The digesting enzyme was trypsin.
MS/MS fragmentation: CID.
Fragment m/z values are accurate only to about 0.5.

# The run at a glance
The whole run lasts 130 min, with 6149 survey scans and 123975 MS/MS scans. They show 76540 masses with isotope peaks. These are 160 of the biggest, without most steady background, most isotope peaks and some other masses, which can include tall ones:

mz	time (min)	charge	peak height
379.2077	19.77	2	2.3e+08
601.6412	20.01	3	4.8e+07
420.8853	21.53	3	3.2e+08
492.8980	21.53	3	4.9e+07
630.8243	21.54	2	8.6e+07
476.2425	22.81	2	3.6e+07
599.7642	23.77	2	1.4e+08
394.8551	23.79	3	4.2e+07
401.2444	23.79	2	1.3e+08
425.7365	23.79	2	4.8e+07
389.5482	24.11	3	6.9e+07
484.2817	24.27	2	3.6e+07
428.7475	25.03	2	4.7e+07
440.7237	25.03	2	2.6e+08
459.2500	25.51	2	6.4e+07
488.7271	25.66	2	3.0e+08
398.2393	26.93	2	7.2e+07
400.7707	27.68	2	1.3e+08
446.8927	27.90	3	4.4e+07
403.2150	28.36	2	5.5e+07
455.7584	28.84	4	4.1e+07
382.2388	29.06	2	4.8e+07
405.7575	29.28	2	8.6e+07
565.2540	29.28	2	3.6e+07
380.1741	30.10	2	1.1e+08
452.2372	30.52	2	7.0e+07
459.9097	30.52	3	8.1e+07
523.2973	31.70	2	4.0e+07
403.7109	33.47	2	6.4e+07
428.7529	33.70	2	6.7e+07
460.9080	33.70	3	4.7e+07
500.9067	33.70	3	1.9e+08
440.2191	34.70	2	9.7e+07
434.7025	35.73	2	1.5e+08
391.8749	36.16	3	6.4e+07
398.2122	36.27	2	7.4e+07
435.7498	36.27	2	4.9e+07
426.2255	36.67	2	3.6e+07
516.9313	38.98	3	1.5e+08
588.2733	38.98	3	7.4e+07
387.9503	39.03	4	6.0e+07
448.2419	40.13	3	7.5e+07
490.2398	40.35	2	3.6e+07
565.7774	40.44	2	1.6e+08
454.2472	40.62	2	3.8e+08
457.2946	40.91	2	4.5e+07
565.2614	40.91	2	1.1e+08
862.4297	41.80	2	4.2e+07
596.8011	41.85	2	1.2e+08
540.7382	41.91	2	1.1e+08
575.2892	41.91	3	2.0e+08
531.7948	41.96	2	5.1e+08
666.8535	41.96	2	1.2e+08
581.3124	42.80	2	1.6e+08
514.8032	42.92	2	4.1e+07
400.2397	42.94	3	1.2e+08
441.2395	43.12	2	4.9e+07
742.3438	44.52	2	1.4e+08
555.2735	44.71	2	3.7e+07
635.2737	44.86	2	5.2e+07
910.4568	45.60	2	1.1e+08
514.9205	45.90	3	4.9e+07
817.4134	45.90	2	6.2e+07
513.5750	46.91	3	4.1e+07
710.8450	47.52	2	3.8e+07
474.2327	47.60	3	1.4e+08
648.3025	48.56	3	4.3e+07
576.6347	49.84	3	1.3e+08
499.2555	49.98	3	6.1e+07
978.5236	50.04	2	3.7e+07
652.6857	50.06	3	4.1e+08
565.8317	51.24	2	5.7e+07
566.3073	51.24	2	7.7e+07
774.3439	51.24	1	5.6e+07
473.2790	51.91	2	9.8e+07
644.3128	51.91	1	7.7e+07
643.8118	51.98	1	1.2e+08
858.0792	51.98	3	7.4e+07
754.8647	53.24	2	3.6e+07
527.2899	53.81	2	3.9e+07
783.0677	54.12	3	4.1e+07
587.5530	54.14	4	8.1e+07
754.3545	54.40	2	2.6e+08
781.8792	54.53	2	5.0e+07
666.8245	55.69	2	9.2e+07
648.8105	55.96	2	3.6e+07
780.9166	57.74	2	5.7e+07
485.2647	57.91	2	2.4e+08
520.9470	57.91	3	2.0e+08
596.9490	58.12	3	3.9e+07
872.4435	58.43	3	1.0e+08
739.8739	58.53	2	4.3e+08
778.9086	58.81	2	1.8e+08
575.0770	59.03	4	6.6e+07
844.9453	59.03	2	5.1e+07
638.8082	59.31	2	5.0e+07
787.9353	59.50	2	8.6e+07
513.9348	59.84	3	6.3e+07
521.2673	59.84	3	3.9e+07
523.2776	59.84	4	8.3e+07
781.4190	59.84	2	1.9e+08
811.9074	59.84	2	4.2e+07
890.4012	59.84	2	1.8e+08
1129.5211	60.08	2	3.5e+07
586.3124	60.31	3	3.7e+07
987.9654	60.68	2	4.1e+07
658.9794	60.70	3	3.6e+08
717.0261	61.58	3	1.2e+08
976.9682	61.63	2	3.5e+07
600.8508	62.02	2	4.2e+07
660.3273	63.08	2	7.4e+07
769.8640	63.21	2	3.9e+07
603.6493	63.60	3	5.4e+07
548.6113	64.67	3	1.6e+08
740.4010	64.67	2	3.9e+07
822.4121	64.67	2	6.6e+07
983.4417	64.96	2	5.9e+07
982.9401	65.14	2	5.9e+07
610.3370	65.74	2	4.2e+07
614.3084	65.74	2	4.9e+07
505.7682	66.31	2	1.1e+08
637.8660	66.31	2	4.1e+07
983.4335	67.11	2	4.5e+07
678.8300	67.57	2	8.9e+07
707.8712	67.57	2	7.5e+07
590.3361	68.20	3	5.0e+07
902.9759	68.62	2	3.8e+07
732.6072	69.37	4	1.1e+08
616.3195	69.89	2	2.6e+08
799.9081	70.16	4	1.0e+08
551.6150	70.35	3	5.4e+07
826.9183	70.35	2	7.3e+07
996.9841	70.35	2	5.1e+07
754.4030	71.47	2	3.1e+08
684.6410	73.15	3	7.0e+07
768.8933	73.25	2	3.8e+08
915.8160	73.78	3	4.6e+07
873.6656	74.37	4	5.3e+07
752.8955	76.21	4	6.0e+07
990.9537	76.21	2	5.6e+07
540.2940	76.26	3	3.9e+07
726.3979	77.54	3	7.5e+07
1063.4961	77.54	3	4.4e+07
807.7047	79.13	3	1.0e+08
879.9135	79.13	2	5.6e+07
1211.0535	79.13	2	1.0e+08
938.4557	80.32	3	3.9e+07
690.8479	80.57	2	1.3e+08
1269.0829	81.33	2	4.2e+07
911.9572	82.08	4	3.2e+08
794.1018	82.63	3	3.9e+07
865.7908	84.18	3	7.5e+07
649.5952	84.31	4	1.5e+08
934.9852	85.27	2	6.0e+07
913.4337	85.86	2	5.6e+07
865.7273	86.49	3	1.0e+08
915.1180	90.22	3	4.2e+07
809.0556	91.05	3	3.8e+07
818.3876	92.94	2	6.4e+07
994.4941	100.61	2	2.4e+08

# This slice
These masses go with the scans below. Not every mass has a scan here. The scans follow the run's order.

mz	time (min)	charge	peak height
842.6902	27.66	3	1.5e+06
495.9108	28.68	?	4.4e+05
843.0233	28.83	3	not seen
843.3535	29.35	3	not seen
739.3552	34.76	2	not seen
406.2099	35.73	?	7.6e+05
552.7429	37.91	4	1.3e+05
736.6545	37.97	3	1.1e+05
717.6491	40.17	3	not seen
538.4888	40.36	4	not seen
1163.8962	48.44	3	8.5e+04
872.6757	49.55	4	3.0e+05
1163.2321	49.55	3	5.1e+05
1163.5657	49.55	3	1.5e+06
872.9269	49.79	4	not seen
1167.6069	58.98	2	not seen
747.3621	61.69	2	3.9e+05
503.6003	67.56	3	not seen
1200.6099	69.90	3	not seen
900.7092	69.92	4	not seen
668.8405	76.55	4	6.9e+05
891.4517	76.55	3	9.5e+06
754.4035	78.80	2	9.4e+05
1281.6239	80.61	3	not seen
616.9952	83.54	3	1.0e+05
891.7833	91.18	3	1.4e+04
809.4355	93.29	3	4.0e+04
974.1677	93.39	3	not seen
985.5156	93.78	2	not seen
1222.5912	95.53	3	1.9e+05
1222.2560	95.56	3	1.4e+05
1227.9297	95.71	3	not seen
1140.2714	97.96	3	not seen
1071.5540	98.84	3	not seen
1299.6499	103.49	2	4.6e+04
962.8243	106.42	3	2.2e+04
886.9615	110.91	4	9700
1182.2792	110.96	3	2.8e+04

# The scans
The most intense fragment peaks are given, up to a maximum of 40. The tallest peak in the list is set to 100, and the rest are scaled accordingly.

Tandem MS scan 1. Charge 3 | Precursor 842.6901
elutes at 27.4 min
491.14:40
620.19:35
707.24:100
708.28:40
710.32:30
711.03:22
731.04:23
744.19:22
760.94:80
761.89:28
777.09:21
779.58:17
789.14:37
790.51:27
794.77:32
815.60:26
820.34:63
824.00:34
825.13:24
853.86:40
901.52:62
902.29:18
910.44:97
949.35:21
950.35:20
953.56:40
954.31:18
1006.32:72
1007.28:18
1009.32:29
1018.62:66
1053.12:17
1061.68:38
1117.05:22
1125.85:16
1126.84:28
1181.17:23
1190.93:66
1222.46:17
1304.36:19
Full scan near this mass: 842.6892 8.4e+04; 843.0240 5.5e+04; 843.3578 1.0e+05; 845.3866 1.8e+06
Sequence: SGENEAQKEDSEDTGELSESQEK
Conf.: almost certain
Peaks accounted for: 491.14 [y4], 620.19 [y5], 707.24 [y6], 708.28 [y6+i], 710.32 [b13^2], 760.94 [b14^2], 777.09 [y14^2], 789.14 [b15^2], 794.77 [y21^3], 820.34 [y7], 853.86 [b16^2], 901.52 [b17-H2O^2], 910.44 [b17^2], 949.35 [y8], 953.56 [b18^2], 1006.32 [y9], 1007.28 [y9+i], 1009.32 [b19-H2O^2], 1018.62 [b19^2], 1061.68 [b20^2], 1117.05 [b21-H2O^2], 1125.85 [b21^2], 1126.84 [y20^2], 1190.93 [b22^2], 1222.46 [y11], 1304.36 [b12]

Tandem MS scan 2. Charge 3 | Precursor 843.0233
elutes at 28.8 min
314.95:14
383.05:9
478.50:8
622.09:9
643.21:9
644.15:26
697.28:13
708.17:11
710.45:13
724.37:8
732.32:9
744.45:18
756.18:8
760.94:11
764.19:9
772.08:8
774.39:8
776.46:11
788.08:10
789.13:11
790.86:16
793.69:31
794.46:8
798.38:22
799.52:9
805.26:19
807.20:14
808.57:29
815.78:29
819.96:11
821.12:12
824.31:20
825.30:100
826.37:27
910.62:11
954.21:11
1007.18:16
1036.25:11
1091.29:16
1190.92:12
Sequence: SGENEAQKEDSEDTGELSESQ(deam)EK
Conf.: less likely
Other possibilities: SGENEAQKEDSEDTGELSESQEK via the M+1 peak - less likely
The 1 Da shift has two readings: isotope or deamidation.
Fragments explained for the first candidate: 708.17 [y6], 710.45 [b13^2], 760.94 [b14^2], 789.13 [b15^2], 821.12 [y7], 910.62 [b17^2], 954.21 [b18^2], 1007.18 [y9], 1091.29 [y10-NH3], 1190.92 [b22^2]

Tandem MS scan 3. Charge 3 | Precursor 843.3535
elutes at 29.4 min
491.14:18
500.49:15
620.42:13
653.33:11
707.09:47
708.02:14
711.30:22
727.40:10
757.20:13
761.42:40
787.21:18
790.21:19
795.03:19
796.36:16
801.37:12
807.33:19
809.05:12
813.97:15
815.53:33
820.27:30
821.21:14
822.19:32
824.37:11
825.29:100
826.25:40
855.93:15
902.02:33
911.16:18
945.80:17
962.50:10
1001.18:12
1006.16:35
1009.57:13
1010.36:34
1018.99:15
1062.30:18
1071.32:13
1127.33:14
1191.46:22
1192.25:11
Sequence: SGEN(deam)EAQKEDSEDTGELSESQEK via the M+1 peak
Conf.: more likely than not
Other possibilities: SGENEAQ(deam)KEDSEDTGELSESQEK via the M+1 peak - less likely
Fragments explained for the first candidate: 491.14 [y4], 653.33 [b12^2], 707.09 [y6], 708.02 [y6+i], 761.42 [b14^2], 795.03 [y21^3], 813.97 [y22^3], 820.27 [y7], 821.21 [y7+i], 911.16 [b17^2], 1006.16 [y9], 1018.99 [b19^2], 1062.30 [b20^2], 1071.32 [b10-H2O], 1127.33 [y20^2]

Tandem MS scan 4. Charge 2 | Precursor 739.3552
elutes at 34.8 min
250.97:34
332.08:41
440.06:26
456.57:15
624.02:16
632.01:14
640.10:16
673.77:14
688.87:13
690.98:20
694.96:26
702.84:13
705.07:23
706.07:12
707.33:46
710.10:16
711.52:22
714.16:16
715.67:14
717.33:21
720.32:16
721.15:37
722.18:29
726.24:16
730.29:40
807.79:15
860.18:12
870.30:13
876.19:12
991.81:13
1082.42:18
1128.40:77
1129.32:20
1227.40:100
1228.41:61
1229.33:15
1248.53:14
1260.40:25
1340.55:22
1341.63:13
Sequence: HLVGVCYTEEEAK
Conf.: about even
Peaks accounted for: 250.97 [b2], 332.08 [b3-H2O], 730.29 [prec-H2O^2], 1128.40 [y10], 1129.32 [y10+i], 1227.40 [y11], 1228.41 [y11+i], 1260.40 [b11], 1340.55 [y12], 1341.63 [y12+i]

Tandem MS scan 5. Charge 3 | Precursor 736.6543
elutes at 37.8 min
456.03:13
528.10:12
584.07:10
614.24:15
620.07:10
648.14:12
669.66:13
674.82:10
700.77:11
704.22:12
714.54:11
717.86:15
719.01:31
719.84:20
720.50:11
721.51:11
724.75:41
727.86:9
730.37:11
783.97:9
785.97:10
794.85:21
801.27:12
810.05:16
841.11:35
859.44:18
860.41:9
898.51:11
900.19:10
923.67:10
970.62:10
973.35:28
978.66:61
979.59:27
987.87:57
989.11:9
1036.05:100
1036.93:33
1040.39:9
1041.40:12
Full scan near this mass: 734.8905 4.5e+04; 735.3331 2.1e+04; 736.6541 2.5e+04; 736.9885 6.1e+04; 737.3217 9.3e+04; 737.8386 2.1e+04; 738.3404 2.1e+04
Sequence: HDC(cam)DLLREQYEEEQESK
Conf.: almost certain
Peaks accounted for: 456.03 [b7^2], 528.10 [b4], 719.01 [y11-H2O^2], 727.86 [y11^2], 730.37 [b11^2], 785.97 [b12-H2O^2], 794.85 [b12^2], 841.11 [y13^2], 859.44 [b13^2], 898.51 [y14^2], 923.67 [b14^2], 978.66 [y15^2], 987.87 [b15^2], 1036.05 [y16^2], 1041.40 [y8]

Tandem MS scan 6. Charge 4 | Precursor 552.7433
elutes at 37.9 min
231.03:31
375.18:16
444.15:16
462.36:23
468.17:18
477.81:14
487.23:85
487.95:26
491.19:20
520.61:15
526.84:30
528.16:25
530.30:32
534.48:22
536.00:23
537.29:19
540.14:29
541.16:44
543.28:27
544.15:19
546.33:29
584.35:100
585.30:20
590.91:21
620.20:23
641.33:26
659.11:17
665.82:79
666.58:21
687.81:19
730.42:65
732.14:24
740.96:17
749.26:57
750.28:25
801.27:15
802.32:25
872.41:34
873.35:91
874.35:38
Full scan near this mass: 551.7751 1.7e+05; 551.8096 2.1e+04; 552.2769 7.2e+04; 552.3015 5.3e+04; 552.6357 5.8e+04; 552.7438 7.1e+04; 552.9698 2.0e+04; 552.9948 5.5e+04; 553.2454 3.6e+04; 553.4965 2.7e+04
Sequence: HDC(cam)DLLREQYEEEQESK
Conf.: almost certain
Peaks accounted for: 375.18 [y6^2], 487.23 [b11^3], 491.19 [y4], 520.61 [b8^2], 528.16 [b4], 530.30 [b12^3], 584.35 [b9^2], 620.20 [y5], 659.11 [b15^3], 665.82 [b10^2], 730.42 [b11^2], 749.26 [y6], 750.28 [y6+i]

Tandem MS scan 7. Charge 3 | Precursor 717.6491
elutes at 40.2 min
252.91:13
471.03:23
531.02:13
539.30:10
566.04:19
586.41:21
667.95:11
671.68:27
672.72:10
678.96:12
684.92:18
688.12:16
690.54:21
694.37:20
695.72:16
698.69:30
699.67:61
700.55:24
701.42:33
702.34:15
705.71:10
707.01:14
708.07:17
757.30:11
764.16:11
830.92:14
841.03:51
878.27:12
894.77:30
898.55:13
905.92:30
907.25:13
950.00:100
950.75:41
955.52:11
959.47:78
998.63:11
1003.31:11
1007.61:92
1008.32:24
Compared with scan 5, the neutral mass is about 57.02 Da lighter. The peaks in common include scan 5's y13^2 and y14^2. Shifted by that mass, divided by the ion's charge: scan 5's b4 to 471.03, b13^2 to 830.92, b14^2 to 894.77, b15^2 to 959.47, y15^2 to 950.00.
Sequence: HDCDLLREQYEEEQESK
Conf.: almost certain
Peaks accounted for: 252.91 [b2], 471.03 [b4], 757.30 [b12-H2O^2], 830.92 [b13^2], 841.03 [y13^2], 878.27 [y7], 894.77 [b14^2], 898.55 [y14^2], 950.00 [y15^2], 959.47 [b15^2], 998.63 [y16-H2O^2], 1003.31 [b16^2], 1007.61 [y16^2]

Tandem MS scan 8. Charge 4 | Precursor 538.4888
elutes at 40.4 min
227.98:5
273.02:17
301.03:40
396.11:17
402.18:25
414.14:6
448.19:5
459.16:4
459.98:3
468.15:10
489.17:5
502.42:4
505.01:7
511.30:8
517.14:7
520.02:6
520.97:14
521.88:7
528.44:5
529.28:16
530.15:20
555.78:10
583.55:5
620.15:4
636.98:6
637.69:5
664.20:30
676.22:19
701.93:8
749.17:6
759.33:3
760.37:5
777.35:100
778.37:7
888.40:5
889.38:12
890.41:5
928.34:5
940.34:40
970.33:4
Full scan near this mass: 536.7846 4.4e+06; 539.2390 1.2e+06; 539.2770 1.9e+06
Sequence: unidentified

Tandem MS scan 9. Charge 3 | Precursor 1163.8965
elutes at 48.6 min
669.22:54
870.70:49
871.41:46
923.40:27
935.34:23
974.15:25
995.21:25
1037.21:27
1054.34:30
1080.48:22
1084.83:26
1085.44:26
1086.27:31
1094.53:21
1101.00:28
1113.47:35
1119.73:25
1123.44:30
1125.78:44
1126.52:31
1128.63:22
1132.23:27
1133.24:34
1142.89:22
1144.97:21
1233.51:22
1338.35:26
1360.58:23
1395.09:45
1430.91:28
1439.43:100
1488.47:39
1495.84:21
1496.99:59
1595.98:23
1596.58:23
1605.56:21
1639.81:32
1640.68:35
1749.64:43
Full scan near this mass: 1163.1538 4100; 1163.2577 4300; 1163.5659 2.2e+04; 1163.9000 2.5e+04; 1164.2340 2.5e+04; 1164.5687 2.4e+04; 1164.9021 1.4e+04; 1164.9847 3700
Sequence: IPSTVDSNYQQSSVNQPVNAMSSQAAN(deam)ARPTPK via the M+1 peak
Conf.: about even
Other possibilities: IPSTVDSNYQQSSVNQPVN(deam)AMSSQAANARPTPK via the M+1 peak - less likely; IPSTVDSNYQQSSVNQPVNAMSSQ(deam)AAN(deam)ARPTPK - less likely
Fragments explained for the first candidate: 669.22 [y6], 870.70 [y17^2], 923.40 [b17^2], 935.34 [y18^2], 1054.34 [y10], 1085.44 [y21^2], 1125.78 [y32^3], 1128.63 [y22^2], 1233.51 [b11], 1338.35 [y25^2], 1395.09 [y26^2], 1488.47 [b14-H2O], 1495.84 [y28^2], 1595.98 [y30^2], 1639.81 [y31^2]

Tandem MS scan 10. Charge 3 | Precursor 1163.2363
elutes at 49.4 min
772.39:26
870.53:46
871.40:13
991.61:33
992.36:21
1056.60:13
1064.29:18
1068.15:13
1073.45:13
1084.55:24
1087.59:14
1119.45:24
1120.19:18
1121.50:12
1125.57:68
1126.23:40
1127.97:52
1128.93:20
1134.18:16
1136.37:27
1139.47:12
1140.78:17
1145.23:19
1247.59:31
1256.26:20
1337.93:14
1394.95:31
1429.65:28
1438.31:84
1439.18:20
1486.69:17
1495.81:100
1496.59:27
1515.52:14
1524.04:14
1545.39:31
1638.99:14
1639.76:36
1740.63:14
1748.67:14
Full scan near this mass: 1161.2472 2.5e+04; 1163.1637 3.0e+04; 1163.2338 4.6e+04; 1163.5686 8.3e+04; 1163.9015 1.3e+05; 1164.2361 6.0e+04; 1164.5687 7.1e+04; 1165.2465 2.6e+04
Sequence: IPSTVDSNYQQSSVNQPVNAMSSQAANARPTPK
Conf.: highly likely
Peaks accounted for: 772.39 [y15^2], 870.53 [y17^2], 991.61 [y19^2], 1056.60 [b20-H2O^2], 1064.29 [y30^3], 1084.55 [y21^2], 1125.57 [y32^3], 1127.97 [y22^2], 1140.78 [y11], 1256.26 [y24^2], 1337.93 [y25^2], 1394.95 [y26^2], 1429.65 [y14], 1438.31 [y27^2], 1486.69 [y28-H2O^2], 1495.81 [y28^2], 1524.04 [b29^2], 1545.39 [y29^2], 1639.76 [y31^2], 1748.67 [b16]

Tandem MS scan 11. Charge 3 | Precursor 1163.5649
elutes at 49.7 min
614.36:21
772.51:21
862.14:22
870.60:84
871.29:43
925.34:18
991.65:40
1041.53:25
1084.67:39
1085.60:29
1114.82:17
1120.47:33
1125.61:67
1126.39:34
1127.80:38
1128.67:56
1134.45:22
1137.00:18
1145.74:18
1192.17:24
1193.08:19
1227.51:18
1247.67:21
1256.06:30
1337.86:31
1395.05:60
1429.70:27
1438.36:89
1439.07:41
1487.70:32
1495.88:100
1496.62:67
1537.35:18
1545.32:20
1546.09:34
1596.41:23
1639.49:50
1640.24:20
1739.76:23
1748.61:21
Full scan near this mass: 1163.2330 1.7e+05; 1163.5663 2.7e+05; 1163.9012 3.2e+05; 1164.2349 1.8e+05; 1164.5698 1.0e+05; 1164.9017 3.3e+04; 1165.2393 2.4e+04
Sequence: IPSTVDSNYQQSSVNQPVNAMSSQAANARPTPK via the M+1 peak
Conf.: more likely than not
Other possibilities: IPSTVDSN(deam)YQQSSVNQPVNAMSSQAANARPTPK - less likely
Fragments explained for the first candidate: 614.36 [y12^2], 772.51 [y15^2], 870.60 [y17^2], 925.34 [y9], 991.65 [y19^2], 1041.53 [y20^2], 1084.67 [y21^2], 1125.61 [y32^3], 1127.80 [y22^2], 1192.17 [y23^2], 1227.51 [y12], 1256.06 [y24^2], 1337.86 [y25^2], 1395.05 [y26^2], 1429.70 [y14], 1438.36 [y27^2], 1495.88 [y28^2], 1545.32 [y29^2], 1639.49 [y31^2], 1739.76 [y17], 1748.61 [b16]

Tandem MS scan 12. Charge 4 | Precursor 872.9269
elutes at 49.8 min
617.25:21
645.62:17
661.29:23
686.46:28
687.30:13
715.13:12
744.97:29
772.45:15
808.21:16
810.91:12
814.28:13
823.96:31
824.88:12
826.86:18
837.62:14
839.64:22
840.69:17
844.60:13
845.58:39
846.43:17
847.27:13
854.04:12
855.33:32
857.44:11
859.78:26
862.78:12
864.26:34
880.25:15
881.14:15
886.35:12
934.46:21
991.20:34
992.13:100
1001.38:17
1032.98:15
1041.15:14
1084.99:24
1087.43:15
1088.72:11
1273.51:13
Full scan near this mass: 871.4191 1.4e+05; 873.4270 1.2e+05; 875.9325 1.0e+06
Sequence: IPSTVDSNYQQSSVNQPVNAMSSQAANARPTPK via the M+1 peak
Conf.: more likely than not
Other possibilities: IPSTVDSNYQQSSVN(deam)QPVNAMSSQAANARPTPK - less likely
The 1 Da shift has two readings: isotope or deamidation.
Fragments explained for the first candidate: 772.45 [y15^2], 814.28 [b8], 934.46 [y18^2], 991.20 [y19^2], 1041.15 [y20^2], 1084.99 [y21^2], 1087.43 [b10-H2O or y31-H2O^3]

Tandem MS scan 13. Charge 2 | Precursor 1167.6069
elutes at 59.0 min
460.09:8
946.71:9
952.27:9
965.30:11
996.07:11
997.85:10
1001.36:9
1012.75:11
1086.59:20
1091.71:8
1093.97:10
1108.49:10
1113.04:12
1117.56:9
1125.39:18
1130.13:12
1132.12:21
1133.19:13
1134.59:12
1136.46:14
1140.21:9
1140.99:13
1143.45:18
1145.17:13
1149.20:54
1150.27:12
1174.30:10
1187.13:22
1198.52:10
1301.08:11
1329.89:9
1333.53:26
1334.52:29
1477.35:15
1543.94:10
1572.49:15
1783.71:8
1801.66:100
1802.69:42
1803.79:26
Sequence: YAGLKPEELPTCESLKDTIAR
Conf.: about even
Peaks accounted for: 460.09 [y4], 1001.36 [b9], 1117.56 [y10-H2O], 1333.53 [y12], 1801.66 [y16], 1802.69 [y16+i]

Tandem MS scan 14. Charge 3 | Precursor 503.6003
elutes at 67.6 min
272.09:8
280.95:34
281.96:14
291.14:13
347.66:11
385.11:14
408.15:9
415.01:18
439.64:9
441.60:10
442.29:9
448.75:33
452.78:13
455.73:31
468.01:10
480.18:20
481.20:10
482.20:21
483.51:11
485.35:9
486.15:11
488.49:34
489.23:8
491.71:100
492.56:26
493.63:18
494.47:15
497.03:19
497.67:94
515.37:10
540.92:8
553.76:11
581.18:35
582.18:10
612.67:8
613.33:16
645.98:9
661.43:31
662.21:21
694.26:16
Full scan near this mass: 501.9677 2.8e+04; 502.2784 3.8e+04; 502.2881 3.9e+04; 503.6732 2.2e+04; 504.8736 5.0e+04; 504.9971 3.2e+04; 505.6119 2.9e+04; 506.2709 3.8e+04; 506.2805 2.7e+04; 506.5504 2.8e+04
Sequence: LSVEALN(deam)SLTGEFK
Conf.: more likely than not
Peaks accounted for: 272.09 [a3], 408.15 [b8^2], 448.75 [y8^2], 455.73 [b9-H2O^2], 480.18 [y4], 482.20 [b5-H2O], 497.67 [prec-H2O^3], 515.37 [b10^2], 540.92 [y10^2], 581.18 [y5], 582.18 [y5+i], 613.33 [b6], 694.26 [y6]

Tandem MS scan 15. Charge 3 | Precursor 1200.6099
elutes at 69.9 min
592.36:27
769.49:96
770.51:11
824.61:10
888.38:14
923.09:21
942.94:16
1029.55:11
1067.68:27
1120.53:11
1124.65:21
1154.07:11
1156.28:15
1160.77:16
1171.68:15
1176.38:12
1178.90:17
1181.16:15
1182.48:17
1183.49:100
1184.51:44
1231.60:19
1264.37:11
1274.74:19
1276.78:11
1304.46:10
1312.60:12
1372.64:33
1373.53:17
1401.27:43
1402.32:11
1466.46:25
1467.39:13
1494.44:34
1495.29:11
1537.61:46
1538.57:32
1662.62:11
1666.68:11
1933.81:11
Sequence: VSAVNAAGEGPPGETEPVTVAEPQEPPTVELDVSVK
Conf.: highly likely
Peaks accounted for: 592.36 [y11^2], 769.49 [y14^2], 888.38 [y8], 923.09 [b20-H2O^2], 1067.68 [y20^2], 1182.48 [y22^2], 1183.49 [y11], 1184.51 [y11+i], 1312.60 [y12], 1372.64 [y26^2], 1401.27 [y27^2], 1466.46 [b16], 1467.39 [b16+i], 1494.44 [y29^2], 1537.61 [y14], 1538.57 [y14+i], 1662.62 [b18], 1666.68 [y15], 1933.81 [b21]

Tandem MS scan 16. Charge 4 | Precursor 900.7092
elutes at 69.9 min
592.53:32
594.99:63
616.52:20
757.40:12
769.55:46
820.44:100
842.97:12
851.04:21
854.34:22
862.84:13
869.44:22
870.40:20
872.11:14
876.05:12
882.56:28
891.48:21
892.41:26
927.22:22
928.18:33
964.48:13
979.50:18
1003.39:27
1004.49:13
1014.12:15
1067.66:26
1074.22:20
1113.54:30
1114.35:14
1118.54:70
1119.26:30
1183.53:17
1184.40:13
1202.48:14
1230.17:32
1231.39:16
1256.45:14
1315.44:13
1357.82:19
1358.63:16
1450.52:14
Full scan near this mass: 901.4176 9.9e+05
Same neutral mass as scan 15, at another charge and at about the same time. Recurring here: scan 15's y11, y11^2, y14^2 and y20^2.
Sequence: VSAVNAAGEGPPGETEPVTVAEPQEPPTVELDVSVK
Conf.: about even
Peaks accounted for: 592.53 [y11^2], 769.55 [y14^2], 869.44 [y16^2], 882.56 [b19^2], 1067.66 [y20^2], 1183.53 [y11], 1184.40 [y11+i]

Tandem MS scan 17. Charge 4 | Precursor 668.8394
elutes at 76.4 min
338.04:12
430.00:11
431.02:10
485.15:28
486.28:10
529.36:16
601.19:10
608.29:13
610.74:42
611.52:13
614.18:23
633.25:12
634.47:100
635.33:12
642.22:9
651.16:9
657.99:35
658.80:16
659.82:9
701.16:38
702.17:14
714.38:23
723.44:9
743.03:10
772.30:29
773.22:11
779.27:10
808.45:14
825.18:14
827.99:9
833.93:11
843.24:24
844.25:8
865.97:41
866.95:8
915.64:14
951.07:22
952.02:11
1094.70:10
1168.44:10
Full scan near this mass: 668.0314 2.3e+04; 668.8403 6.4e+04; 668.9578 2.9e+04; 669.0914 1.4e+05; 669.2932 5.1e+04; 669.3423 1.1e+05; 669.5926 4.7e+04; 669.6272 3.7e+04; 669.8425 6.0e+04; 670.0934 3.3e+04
Sequence: TAIQAAGYPDKVVIGMDVAASEFYR
Conf.: almost certain
Peaks accounted for: 338.04 [y2], 485.15 [y3 or b5], 529.36 [y9^2], 608.29 [b12^2], 614.18 [y4], 657.99 [b13^2], 701.16 [y5], 702.17 [y5+i], 714.38 [b14^2], 743.03 [b15^2], 772.30 [y6], 773.22 [y6+i], 779.27 [y14^2], 808.45 [b16^2], 843.24 [y7], 844.25 [y7+i], 865.97 [b17^2], 915.64 [b18^2], 951.07 [b19^2], 1094.70 [b22^2 or y20^2], 1168.44 [b23^2]

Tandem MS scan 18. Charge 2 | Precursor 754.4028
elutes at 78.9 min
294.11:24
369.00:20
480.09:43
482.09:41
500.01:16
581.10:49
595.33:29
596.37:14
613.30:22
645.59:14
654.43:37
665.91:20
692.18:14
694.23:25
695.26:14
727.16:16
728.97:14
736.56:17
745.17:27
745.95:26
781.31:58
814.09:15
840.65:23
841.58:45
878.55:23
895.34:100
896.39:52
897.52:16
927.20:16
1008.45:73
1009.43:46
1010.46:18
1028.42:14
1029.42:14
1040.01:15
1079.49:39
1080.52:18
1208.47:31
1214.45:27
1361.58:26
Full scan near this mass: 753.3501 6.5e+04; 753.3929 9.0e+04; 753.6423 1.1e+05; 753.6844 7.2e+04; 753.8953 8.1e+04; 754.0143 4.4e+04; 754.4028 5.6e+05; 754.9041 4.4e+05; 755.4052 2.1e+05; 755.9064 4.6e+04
Sequence: LSVEALNSLTGEFK
Conf.: almost certain
Peaks accounted for: 294.11 [y2], 480.09 [y4], 482.09 [b5-H2O], 581.10 [y5], 595.33 [b6-H2O], 596.37 [b6-H2O+i], 613.30 [b6], 654.43 [y12^2], 694.23 [y6], 695.26 [y6+i], 727.16 [b7], 745.17 [prec-H2O^2], 781.31 [y7], 895.34 [y8], 896.39 [y8+i], 1008.45 [y9], 1009.43 [y9+i], 1028.42 [b10], 1079.49 [y10], 1080.52 [y10+i], 1208.47 [y11], 1214.45 [b12], 1361.58 [b13]

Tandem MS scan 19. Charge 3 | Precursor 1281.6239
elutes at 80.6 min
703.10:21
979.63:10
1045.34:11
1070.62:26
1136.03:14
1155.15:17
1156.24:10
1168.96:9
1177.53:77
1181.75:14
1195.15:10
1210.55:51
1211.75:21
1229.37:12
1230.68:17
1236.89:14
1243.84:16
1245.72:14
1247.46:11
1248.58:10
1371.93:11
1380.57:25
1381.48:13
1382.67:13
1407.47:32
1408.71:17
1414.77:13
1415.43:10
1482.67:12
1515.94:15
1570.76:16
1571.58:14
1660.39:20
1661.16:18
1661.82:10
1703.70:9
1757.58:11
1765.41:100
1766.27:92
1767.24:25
Sequence: no confident match

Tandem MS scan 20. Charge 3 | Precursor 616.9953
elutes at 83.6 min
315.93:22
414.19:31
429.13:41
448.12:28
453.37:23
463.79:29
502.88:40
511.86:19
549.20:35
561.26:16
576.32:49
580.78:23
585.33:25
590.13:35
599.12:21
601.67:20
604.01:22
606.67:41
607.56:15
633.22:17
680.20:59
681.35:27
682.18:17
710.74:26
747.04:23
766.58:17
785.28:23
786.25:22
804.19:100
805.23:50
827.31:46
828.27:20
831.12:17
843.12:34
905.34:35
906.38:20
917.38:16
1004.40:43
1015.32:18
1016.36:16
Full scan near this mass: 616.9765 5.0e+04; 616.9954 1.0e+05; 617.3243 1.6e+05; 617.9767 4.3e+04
Sequence: ELNARPLEVFMCSVLK
Conf.: almost certain
Peaks accounted for: 414.19 [y7^2], 453.37 [b8-H2O^2], 463.79 [y8^2], 502.88 [b9-H2O^2], 511.86 [b9^2], 549.20 [y5], 633.22 [y11^2], 680.20 [y6], 747.04 [y13^2], 804.19 [y14^2], 827.31 [y7], 828.27 [y7+i]

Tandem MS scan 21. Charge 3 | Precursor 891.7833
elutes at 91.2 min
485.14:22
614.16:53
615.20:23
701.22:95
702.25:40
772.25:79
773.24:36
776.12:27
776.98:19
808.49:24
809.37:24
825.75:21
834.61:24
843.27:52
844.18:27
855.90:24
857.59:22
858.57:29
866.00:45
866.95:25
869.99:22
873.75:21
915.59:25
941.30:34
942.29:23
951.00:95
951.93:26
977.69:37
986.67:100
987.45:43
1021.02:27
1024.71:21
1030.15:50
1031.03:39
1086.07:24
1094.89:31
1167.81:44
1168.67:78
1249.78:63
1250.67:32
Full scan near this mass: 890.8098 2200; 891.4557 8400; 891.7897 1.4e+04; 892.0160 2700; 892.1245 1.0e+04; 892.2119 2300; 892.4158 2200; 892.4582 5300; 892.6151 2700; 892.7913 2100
Against scan 17, the neutral mass is about 1.00 Da heavier. The peaks in common include scan 17's b16^2, b17^2, b18^2 and b19^2.
Sequence: TAIQAAGYPDKVVIGMDVAASEFYR(cit)
Conf.: about even
Other possibilities: TAIQAAGYPDKVVIGMDVAASEFYR via the M+1 peak - less likely
The 1 Da shift has two readings: isotope or deamidation.
Fragments explained for the first candidate: 485.14 [b5], 776.12 [b8], 808.49 [b16^2], 834.61 [y23^3 or y15-H2O^2], 843.27 [y15^2], 866.00 [b17^2], 915.59 [b18^2], 951.00 [b19^2], 986.67 [b20^2], 1021.02 [b21-H2O^2], 1030.15 [b21^2], 1094.89 [y20^2 or b22^2], 1167.81 [b23^2], 1249.78 [b24^2]

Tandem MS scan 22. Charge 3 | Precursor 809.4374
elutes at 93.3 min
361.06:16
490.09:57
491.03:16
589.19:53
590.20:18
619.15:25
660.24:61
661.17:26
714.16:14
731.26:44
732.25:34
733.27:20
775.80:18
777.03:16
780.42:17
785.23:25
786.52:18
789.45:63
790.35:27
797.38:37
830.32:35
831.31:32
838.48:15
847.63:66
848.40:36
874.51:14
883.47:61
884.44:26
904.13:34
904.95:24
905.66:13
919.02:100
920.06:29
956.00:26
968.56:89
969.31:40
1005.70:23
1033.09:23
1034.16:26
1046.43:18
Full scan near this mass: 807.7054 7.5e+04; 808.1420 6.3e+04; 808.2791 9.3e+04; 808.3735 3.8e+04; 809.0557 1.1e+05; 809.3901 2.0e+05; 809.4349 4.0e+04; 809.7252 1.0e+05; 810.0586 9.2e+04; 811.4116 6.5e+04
Sequence: no confident match

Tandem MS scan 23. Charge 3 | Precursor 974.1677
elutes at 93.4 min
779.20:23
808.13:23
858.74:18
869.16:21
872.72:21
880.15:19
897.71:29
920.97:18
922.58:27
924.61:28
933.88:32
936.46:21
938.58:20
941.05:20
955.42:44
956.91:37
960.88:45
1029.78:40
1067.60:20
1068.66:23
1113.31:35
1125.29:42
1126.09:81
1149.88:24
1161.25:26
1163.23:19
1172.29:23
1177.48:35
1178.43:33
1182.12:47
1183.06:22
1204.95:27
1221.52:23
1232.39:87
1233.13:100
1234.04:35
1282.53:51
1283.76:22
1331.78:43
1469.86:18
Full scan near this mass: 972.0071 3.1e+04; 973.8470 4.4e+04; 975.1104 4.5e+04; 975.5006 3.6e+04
Sequence: EEVVTIDTWMQGLLKPTC(cam)LYGQ(deam)LPK
Conf.: more likely than not
Other possibilities: EEVVTIDTWMQ(deam)GLLKPTC(cam)LYGQLPK - less likely
Localization is not certain.
Fragments explained for the first candidate: 872.72 [b15^2], 920.97 [b16^2], 924.61 [y16^2], 1177.48 [y10], 1182.12 [y20^2], 1233.13 [y21^2], 1282.53 [b22^2 or y22^2], 1331.78 [y23^2]

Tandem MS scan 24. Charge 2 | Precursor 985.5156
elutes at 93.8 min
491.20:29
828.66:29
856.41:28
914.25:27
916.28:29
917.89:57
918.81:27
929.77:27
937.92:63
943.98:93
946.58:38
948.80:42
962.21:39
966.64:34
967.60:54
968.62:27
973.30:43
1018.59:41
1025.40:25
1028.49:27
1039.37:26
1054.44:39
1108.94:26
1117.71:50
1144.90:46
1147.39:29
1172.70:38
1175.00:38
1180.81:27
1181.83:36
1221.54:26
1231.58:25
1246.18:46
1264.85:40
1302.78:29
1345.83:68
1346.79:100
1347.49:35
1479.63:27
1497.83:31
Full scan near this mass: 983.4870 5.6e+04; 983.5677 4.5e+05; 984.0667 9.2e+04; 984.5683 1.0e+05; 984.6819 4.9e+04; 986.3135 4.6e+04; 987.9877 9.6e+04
Sequence: FTFELSESLQAILASSAR
Conf.: about even
Peaks accounted for: 491.20 [y5], 916.28 [y9], 1054.44 [b9], 1479.63 [b13]

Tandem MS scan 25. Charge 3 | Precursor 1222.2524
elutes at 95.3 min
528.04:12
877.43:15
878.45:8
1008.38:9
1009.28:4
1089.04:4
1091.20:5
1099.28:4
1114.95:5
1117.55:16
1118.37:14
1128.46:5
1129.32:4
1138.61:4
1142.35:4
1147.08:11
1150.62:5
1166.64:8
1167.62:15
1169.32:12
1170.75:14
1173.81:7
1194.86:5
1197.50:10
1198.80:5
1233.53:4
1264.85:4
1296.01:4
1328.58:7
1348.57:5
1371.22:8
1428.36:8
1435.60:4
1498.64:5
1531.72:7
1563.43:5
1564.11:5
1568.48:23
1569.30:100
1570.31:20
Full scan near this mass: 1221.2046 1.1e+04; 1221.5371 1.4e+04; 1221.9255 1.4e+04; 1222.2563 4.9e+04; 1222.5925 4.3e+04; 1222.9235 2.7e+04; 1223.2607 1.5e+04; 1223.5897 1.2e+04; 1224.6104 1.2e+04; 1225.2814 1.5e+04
Sequence: AEEVVPPAMYQFSQYVC(cam)QQTGLEMPQ(deam)LPTPPK
Conf.: less likely
Other possibilities: AEEVVPPAMYQFSQYVC(cam)QQTGLEMPQLPTPPK via the M+1 peak - less likely
Fragments explained for the first candidate: 528.04 [b5], 1128.46 [b19^2], 1138.61 [y10], 1197.50 [b11-H2O], 1233.53 [y11-H2O], 1328.58 [b23^2], 1371.22 [y23^2], 1569.30 [y27^2]

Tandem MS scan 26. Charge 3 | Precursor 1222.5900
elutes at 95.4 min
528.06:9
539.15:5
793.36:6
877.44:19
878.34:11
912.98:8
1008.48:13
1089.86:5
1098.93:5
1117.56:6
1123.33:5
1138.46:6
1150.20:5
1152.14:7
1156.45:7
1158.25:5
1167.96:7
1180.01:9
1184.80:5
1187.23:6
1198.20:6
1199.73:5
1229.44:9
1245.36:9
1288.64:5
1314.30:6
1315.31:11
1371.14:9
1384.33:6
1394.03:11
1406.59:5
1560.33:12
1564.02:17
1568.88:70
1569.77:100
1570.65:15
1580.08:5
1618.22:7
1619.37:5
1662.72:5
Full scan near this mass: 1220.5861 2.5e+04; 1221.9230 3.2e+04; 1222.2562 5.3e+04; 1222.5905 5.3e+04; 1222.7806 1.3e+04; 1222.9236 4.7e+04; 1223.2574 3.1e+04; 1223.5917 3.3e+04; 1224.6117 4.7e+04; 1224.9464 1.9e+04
Sequence: AEEVVPPAMYQ(deam)FSQYVC(cam)QQTGLEMPQLPTPPK via the M+1 peak
Conf.: less likely
Other possibilities: AEEVVPPAMYQFSQYVC(cam)Q(deam)QTGLEMPQLPTPPK via the M+1 peak - less likely
Fragments explained for the first candidate: 528.06 [b5], 539.15 [y5], 793.36 [b8], 877.44 [y8], 878.34 [y8+i], 912.98 [y16^2], 1008.48 [y9], 1180.01 [b20^2], 1371.14 [y23^2], 1560.33 [y27-H2O^2], 1564.02 [b27^2], 1568.88 [y27^2], 1662.72 [b29^2]

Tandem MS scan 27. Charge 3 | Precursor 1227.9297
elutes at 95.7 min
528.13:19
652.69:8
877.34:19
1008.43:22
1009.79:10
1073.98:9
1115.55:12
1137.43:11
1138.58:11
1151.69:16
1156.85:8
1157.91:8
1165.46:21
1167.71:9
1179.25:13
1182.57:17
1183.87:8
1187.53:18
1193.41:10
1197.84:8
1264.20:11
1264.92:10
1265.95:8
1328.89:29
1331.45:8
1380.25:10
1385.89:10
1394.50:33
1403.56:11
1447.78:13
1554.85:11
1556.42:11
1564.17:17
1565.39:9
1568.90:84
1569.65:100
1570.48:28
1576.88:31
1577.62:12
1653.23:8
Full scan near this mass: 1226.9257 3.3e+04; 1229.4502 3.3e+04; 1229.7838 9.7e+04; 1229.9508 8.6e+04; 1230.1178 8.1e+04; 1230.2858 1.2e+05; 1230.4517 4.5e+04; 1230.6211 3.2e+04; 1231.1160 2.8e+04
Sequence: AEEVVPPAM(ox)YQFSQYVC(cam)QQTGLEMPQLPTPPK via the M+2 peak
Conf.: about even
Other possibilities: AEEVVP(ox)PAMYQFSQYVC(cam)QQTGLEMPQLPTPPK via the M+2 peak - less likely; AEEVVPP(ox)AMYQFSQYVC(cam)QQTGLEMPQLPTPPK via the M+2 peak - less likely
Localization is not certain.
Fragments explained for the first candidate: 528.13 [b5], 877.34 [y8], 1008.43 [y9], 1137.43 [y10], 1151.69 [y20^2], 1187.53 [b20^2], 1576.88 [y27^2]

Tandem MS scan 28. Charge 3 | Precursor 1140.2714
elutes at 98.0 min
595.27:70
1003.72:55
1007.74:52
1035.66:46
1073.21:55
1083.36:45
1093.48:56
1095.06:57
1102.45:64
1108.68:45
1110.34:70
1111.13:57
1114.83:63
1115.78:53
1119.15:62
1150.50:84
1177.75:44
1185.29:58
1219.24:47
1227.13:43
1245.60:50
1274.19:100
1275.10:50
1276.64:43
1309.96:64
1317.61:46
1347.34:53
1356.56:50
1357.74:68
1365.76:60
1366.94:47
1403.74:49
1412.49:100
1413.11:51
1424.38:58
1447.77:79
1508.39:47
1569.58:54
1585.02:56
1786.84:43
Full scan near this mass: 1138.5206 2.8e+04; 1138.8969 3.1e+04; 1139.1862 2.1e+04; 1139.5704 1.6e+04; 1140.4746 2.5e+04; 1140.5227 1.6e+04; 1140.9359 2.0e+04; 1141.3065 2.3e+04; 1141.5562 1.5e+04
Sequence: unassigned

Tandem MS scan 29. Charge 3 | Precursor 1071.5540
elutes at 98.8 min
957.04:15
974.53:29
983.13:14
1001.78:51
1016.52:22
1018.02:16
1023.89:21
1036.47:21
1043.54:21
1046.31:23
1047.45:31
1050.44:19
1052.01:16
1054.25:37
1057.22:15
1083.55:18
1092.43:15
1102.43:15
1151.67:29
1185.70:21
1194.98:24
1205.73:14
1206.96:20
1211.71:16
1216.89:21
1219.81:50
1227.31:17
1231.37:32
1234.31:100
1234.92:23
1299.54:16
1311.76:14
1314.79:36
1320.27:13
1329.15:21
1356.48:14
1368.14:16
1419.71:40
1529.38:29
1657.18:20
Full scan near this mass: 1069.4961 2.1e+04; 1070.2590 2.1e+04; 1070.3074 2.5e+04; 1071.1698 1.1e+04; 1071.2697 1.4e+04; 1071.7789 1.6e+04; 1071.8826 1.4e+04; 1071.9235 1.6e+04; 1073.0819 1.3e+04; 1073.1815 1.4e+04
Sequence: no peptide assigned

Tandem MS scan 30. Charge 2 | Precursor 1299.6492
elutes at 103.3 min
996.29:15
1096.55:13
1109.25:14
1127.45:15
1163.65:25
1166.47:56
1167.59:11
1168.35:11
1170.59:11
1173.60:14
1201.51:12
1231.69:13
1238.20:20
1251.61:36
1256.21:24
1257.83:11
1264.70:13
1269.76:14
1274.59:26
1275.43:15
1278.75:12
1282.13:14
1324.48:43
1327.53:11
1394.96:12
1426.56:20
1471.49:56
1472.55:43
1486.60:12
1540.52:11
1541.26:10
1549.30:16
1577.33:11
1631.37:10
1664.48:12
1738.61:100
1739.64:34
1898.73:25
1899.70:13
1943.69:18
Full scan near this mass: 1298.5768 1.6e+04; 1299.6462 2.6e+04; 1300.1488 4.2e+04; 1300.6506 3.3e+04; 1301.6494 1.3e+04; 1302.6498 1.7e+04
Sequence: GVILTSEC(cam)PGIFSAGLDLLEMYGR
Conf.: highly likely
Peaks accounted for: 996.29 [y8 or b10-H2O], 1109.25 [y9 or b11-H2O], 1127.45 [b11], 1166.47 [y10], 1167.59 [y10+i], 1274.59 [b12], 1275.43 [b12+i], 1324.48 [y12], 1471.49 [y13], 1472.55 [y13+i], 1738.61 [y16], 1739.64 [y16+i], 1898.73 [y17], 1899.70 [y17+i], 1943.69 [b19]

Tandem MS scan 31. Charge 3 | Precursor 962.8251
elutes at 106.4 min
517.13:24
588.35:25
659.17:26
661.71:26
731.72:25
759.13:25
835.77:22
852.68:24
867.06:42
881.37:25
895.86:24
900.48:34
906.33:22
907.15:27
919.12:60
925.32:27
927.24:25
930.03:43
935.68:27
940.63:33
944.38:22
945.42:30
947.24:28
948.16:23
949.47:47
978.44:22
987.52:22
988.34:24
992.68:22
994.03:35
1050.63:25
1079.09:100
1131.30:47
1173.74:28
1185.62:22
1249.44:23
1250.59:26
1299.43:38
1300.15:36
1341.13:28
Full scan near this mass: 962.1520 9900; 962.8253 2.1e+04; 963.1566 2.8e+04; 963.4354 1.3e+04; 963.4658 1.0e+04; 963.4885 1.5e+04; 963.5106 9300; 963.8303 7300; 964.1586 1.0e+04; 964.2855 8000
Sequence: AIQAFGAAGLSSDYPLAQFFGWAQTLR
Conf.: highly likely
Peaks accounted for: 517.13 [y4], 588.35 [y5 or b6], 659.17 [b7], 759.13 [y13-H2O^2], 881.37 [b18^2], 900.48 [b10], 907.15 [y15^2], 978.44 [y8], 987.52 [b11], 994.03 [y17^2], 1050.63 [y18^2], 1079.09 [y19^2], 1185.62 [b23^2], 1249.44 [b24^2], 1300.15 [b25^2]

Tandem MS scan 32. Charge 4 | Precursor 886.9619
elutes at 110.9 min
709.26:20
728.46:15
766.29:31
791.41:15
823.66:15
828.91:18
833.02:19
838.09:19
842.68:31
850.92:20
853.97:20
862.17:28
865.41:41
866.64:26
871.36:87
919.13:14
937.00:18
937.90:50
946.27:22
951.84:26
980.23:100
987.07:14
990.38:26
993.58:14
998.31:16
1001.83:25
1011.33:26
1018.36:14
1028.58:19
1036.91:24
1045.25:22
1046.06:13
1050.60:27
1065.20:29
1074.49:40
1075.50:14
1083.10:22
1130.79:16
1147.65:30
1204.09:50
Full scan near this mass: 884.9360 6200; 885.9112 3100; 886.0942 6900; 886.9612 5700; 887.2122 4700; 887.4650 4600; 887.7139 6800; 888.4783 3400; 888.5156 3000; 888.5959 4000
Sequence: VEAPQALSENVLFGMGNPLLDISAVVDKDFLDK
Conf.: highly likely
Peaks accounted for: 709.26 [b7], 919.13 [b18-H2O^2], 951.84 [y17^2], 980.23 [y18^2], 1074.49 [y20^2], 1147.65 [y21^2], 1204.09 [y22^2]

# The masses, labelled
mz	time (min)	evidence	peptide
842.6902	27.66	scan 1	SGENEAQKEDSEDTGELSESQEK
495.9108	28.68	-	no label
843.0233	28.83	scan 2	SGENEAQKEDSEDTGELSESQ(deam)EK (only a guess)
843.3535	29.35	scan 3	SGEN(deam)EAQKEDSEDTGELSESQEK via the M+1 peak (uncertain)
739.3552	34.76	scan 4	HLVGVCYTEEEAK (uncertain)
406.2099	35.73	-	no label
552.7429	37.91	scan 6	HDC(cam)DLLREQYEEEQESK
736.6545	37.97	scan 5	HDC(cam)DLLREQYEEEQESK
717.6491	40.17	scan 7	HDCDLLREQYEEEQESK
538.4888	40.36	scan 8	no label
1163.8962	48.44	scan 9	IPSTVDSNYQQSSVNQPVNAMSSQAAN(deam)ARPTPK via the M+1 peak (uncertain)
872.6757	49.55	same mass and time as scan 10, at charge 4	IPSTVDSNYQQSSVNQPVNAMSSQAANARPTPK
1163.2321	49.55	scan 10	IPSTVDSNYQQSSVNQPVNAMSSQAANARPTPK
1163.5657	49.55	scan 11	IPSTVDSNYQQSSVNQPVNAMSSQAANARPTPK via the M+1 peak (modification uncertain)
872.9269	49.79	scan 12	IPSTVDSNYQQSSVNQPVNAMSSQAANARPTPK via the M+1 peak (uncertain)
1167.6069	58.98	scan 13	YAGLKPEELPTCESLKDTIAR (uncertain)
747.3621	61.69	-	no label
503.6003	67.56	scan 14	LSVEALN(deam)SLTGEFK (uncertain)
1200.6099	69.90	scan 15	VSAVNAAGEGPPGETEPVTVAEPQEPPTVELDVSVK
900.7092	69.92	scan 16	VSAVNAAGEGPPGETEPVTVAEPQEPPTVELDVSVK (uncertain)
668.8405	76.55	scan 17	TAIQAAGYPDKVVIGMDVAASEFYR
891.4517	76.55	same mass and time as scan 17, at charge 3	TAIQAAGYPDKVVIGMDVAASEFYR
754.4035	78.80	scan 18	LSVEALNSLTGEFK
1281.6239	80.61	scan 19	no label
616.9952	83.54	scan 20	ELNARPLEVFMCSVLK
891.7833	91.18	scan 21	TAIQAAGYPDKVVIGMDVAASEFYR(cit) (uncertain)
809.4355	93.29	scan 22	no label
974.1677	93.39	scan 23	EEVVTIDTWMQGLLKPTC(cam)LYGQ(deam)LPK (uncertain)
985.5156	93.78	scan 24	FTFELSESLQAILASSAR (uncertain)
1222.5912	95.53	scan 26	AEEVVPPAMYQ(deam)FSQYVC(cam)QQTGLEMPQLPTPPK via the M+1 peak (only a guess)
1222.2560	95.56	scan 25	AEEVVPPAMYQFSQYVC(cam)QQTGLEMPQ(deam)LPTPPK (only a guess)
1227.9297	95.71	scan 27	AEEVVPPAM(ox)YQFSQYVC(cam)QQTGLEMPQLPTPPK via the M+2 peak (only a guess)
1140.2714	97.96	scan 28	no label
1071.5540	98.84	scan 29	no label
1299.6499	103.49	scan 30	GVILTSEC(cam)PGIFSAGLDLLEMYGR
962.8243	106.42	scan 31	AIQAFGAAGLSSDYPLAQFFGWAQTLR
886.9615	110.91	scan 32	VEAPQALSENVLFGMGNPLLDISAVVDKDFLDK
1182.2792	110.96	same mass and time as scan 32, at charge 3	VEAPQALSENVLFGMGNPLLDISAVVDKDFLDK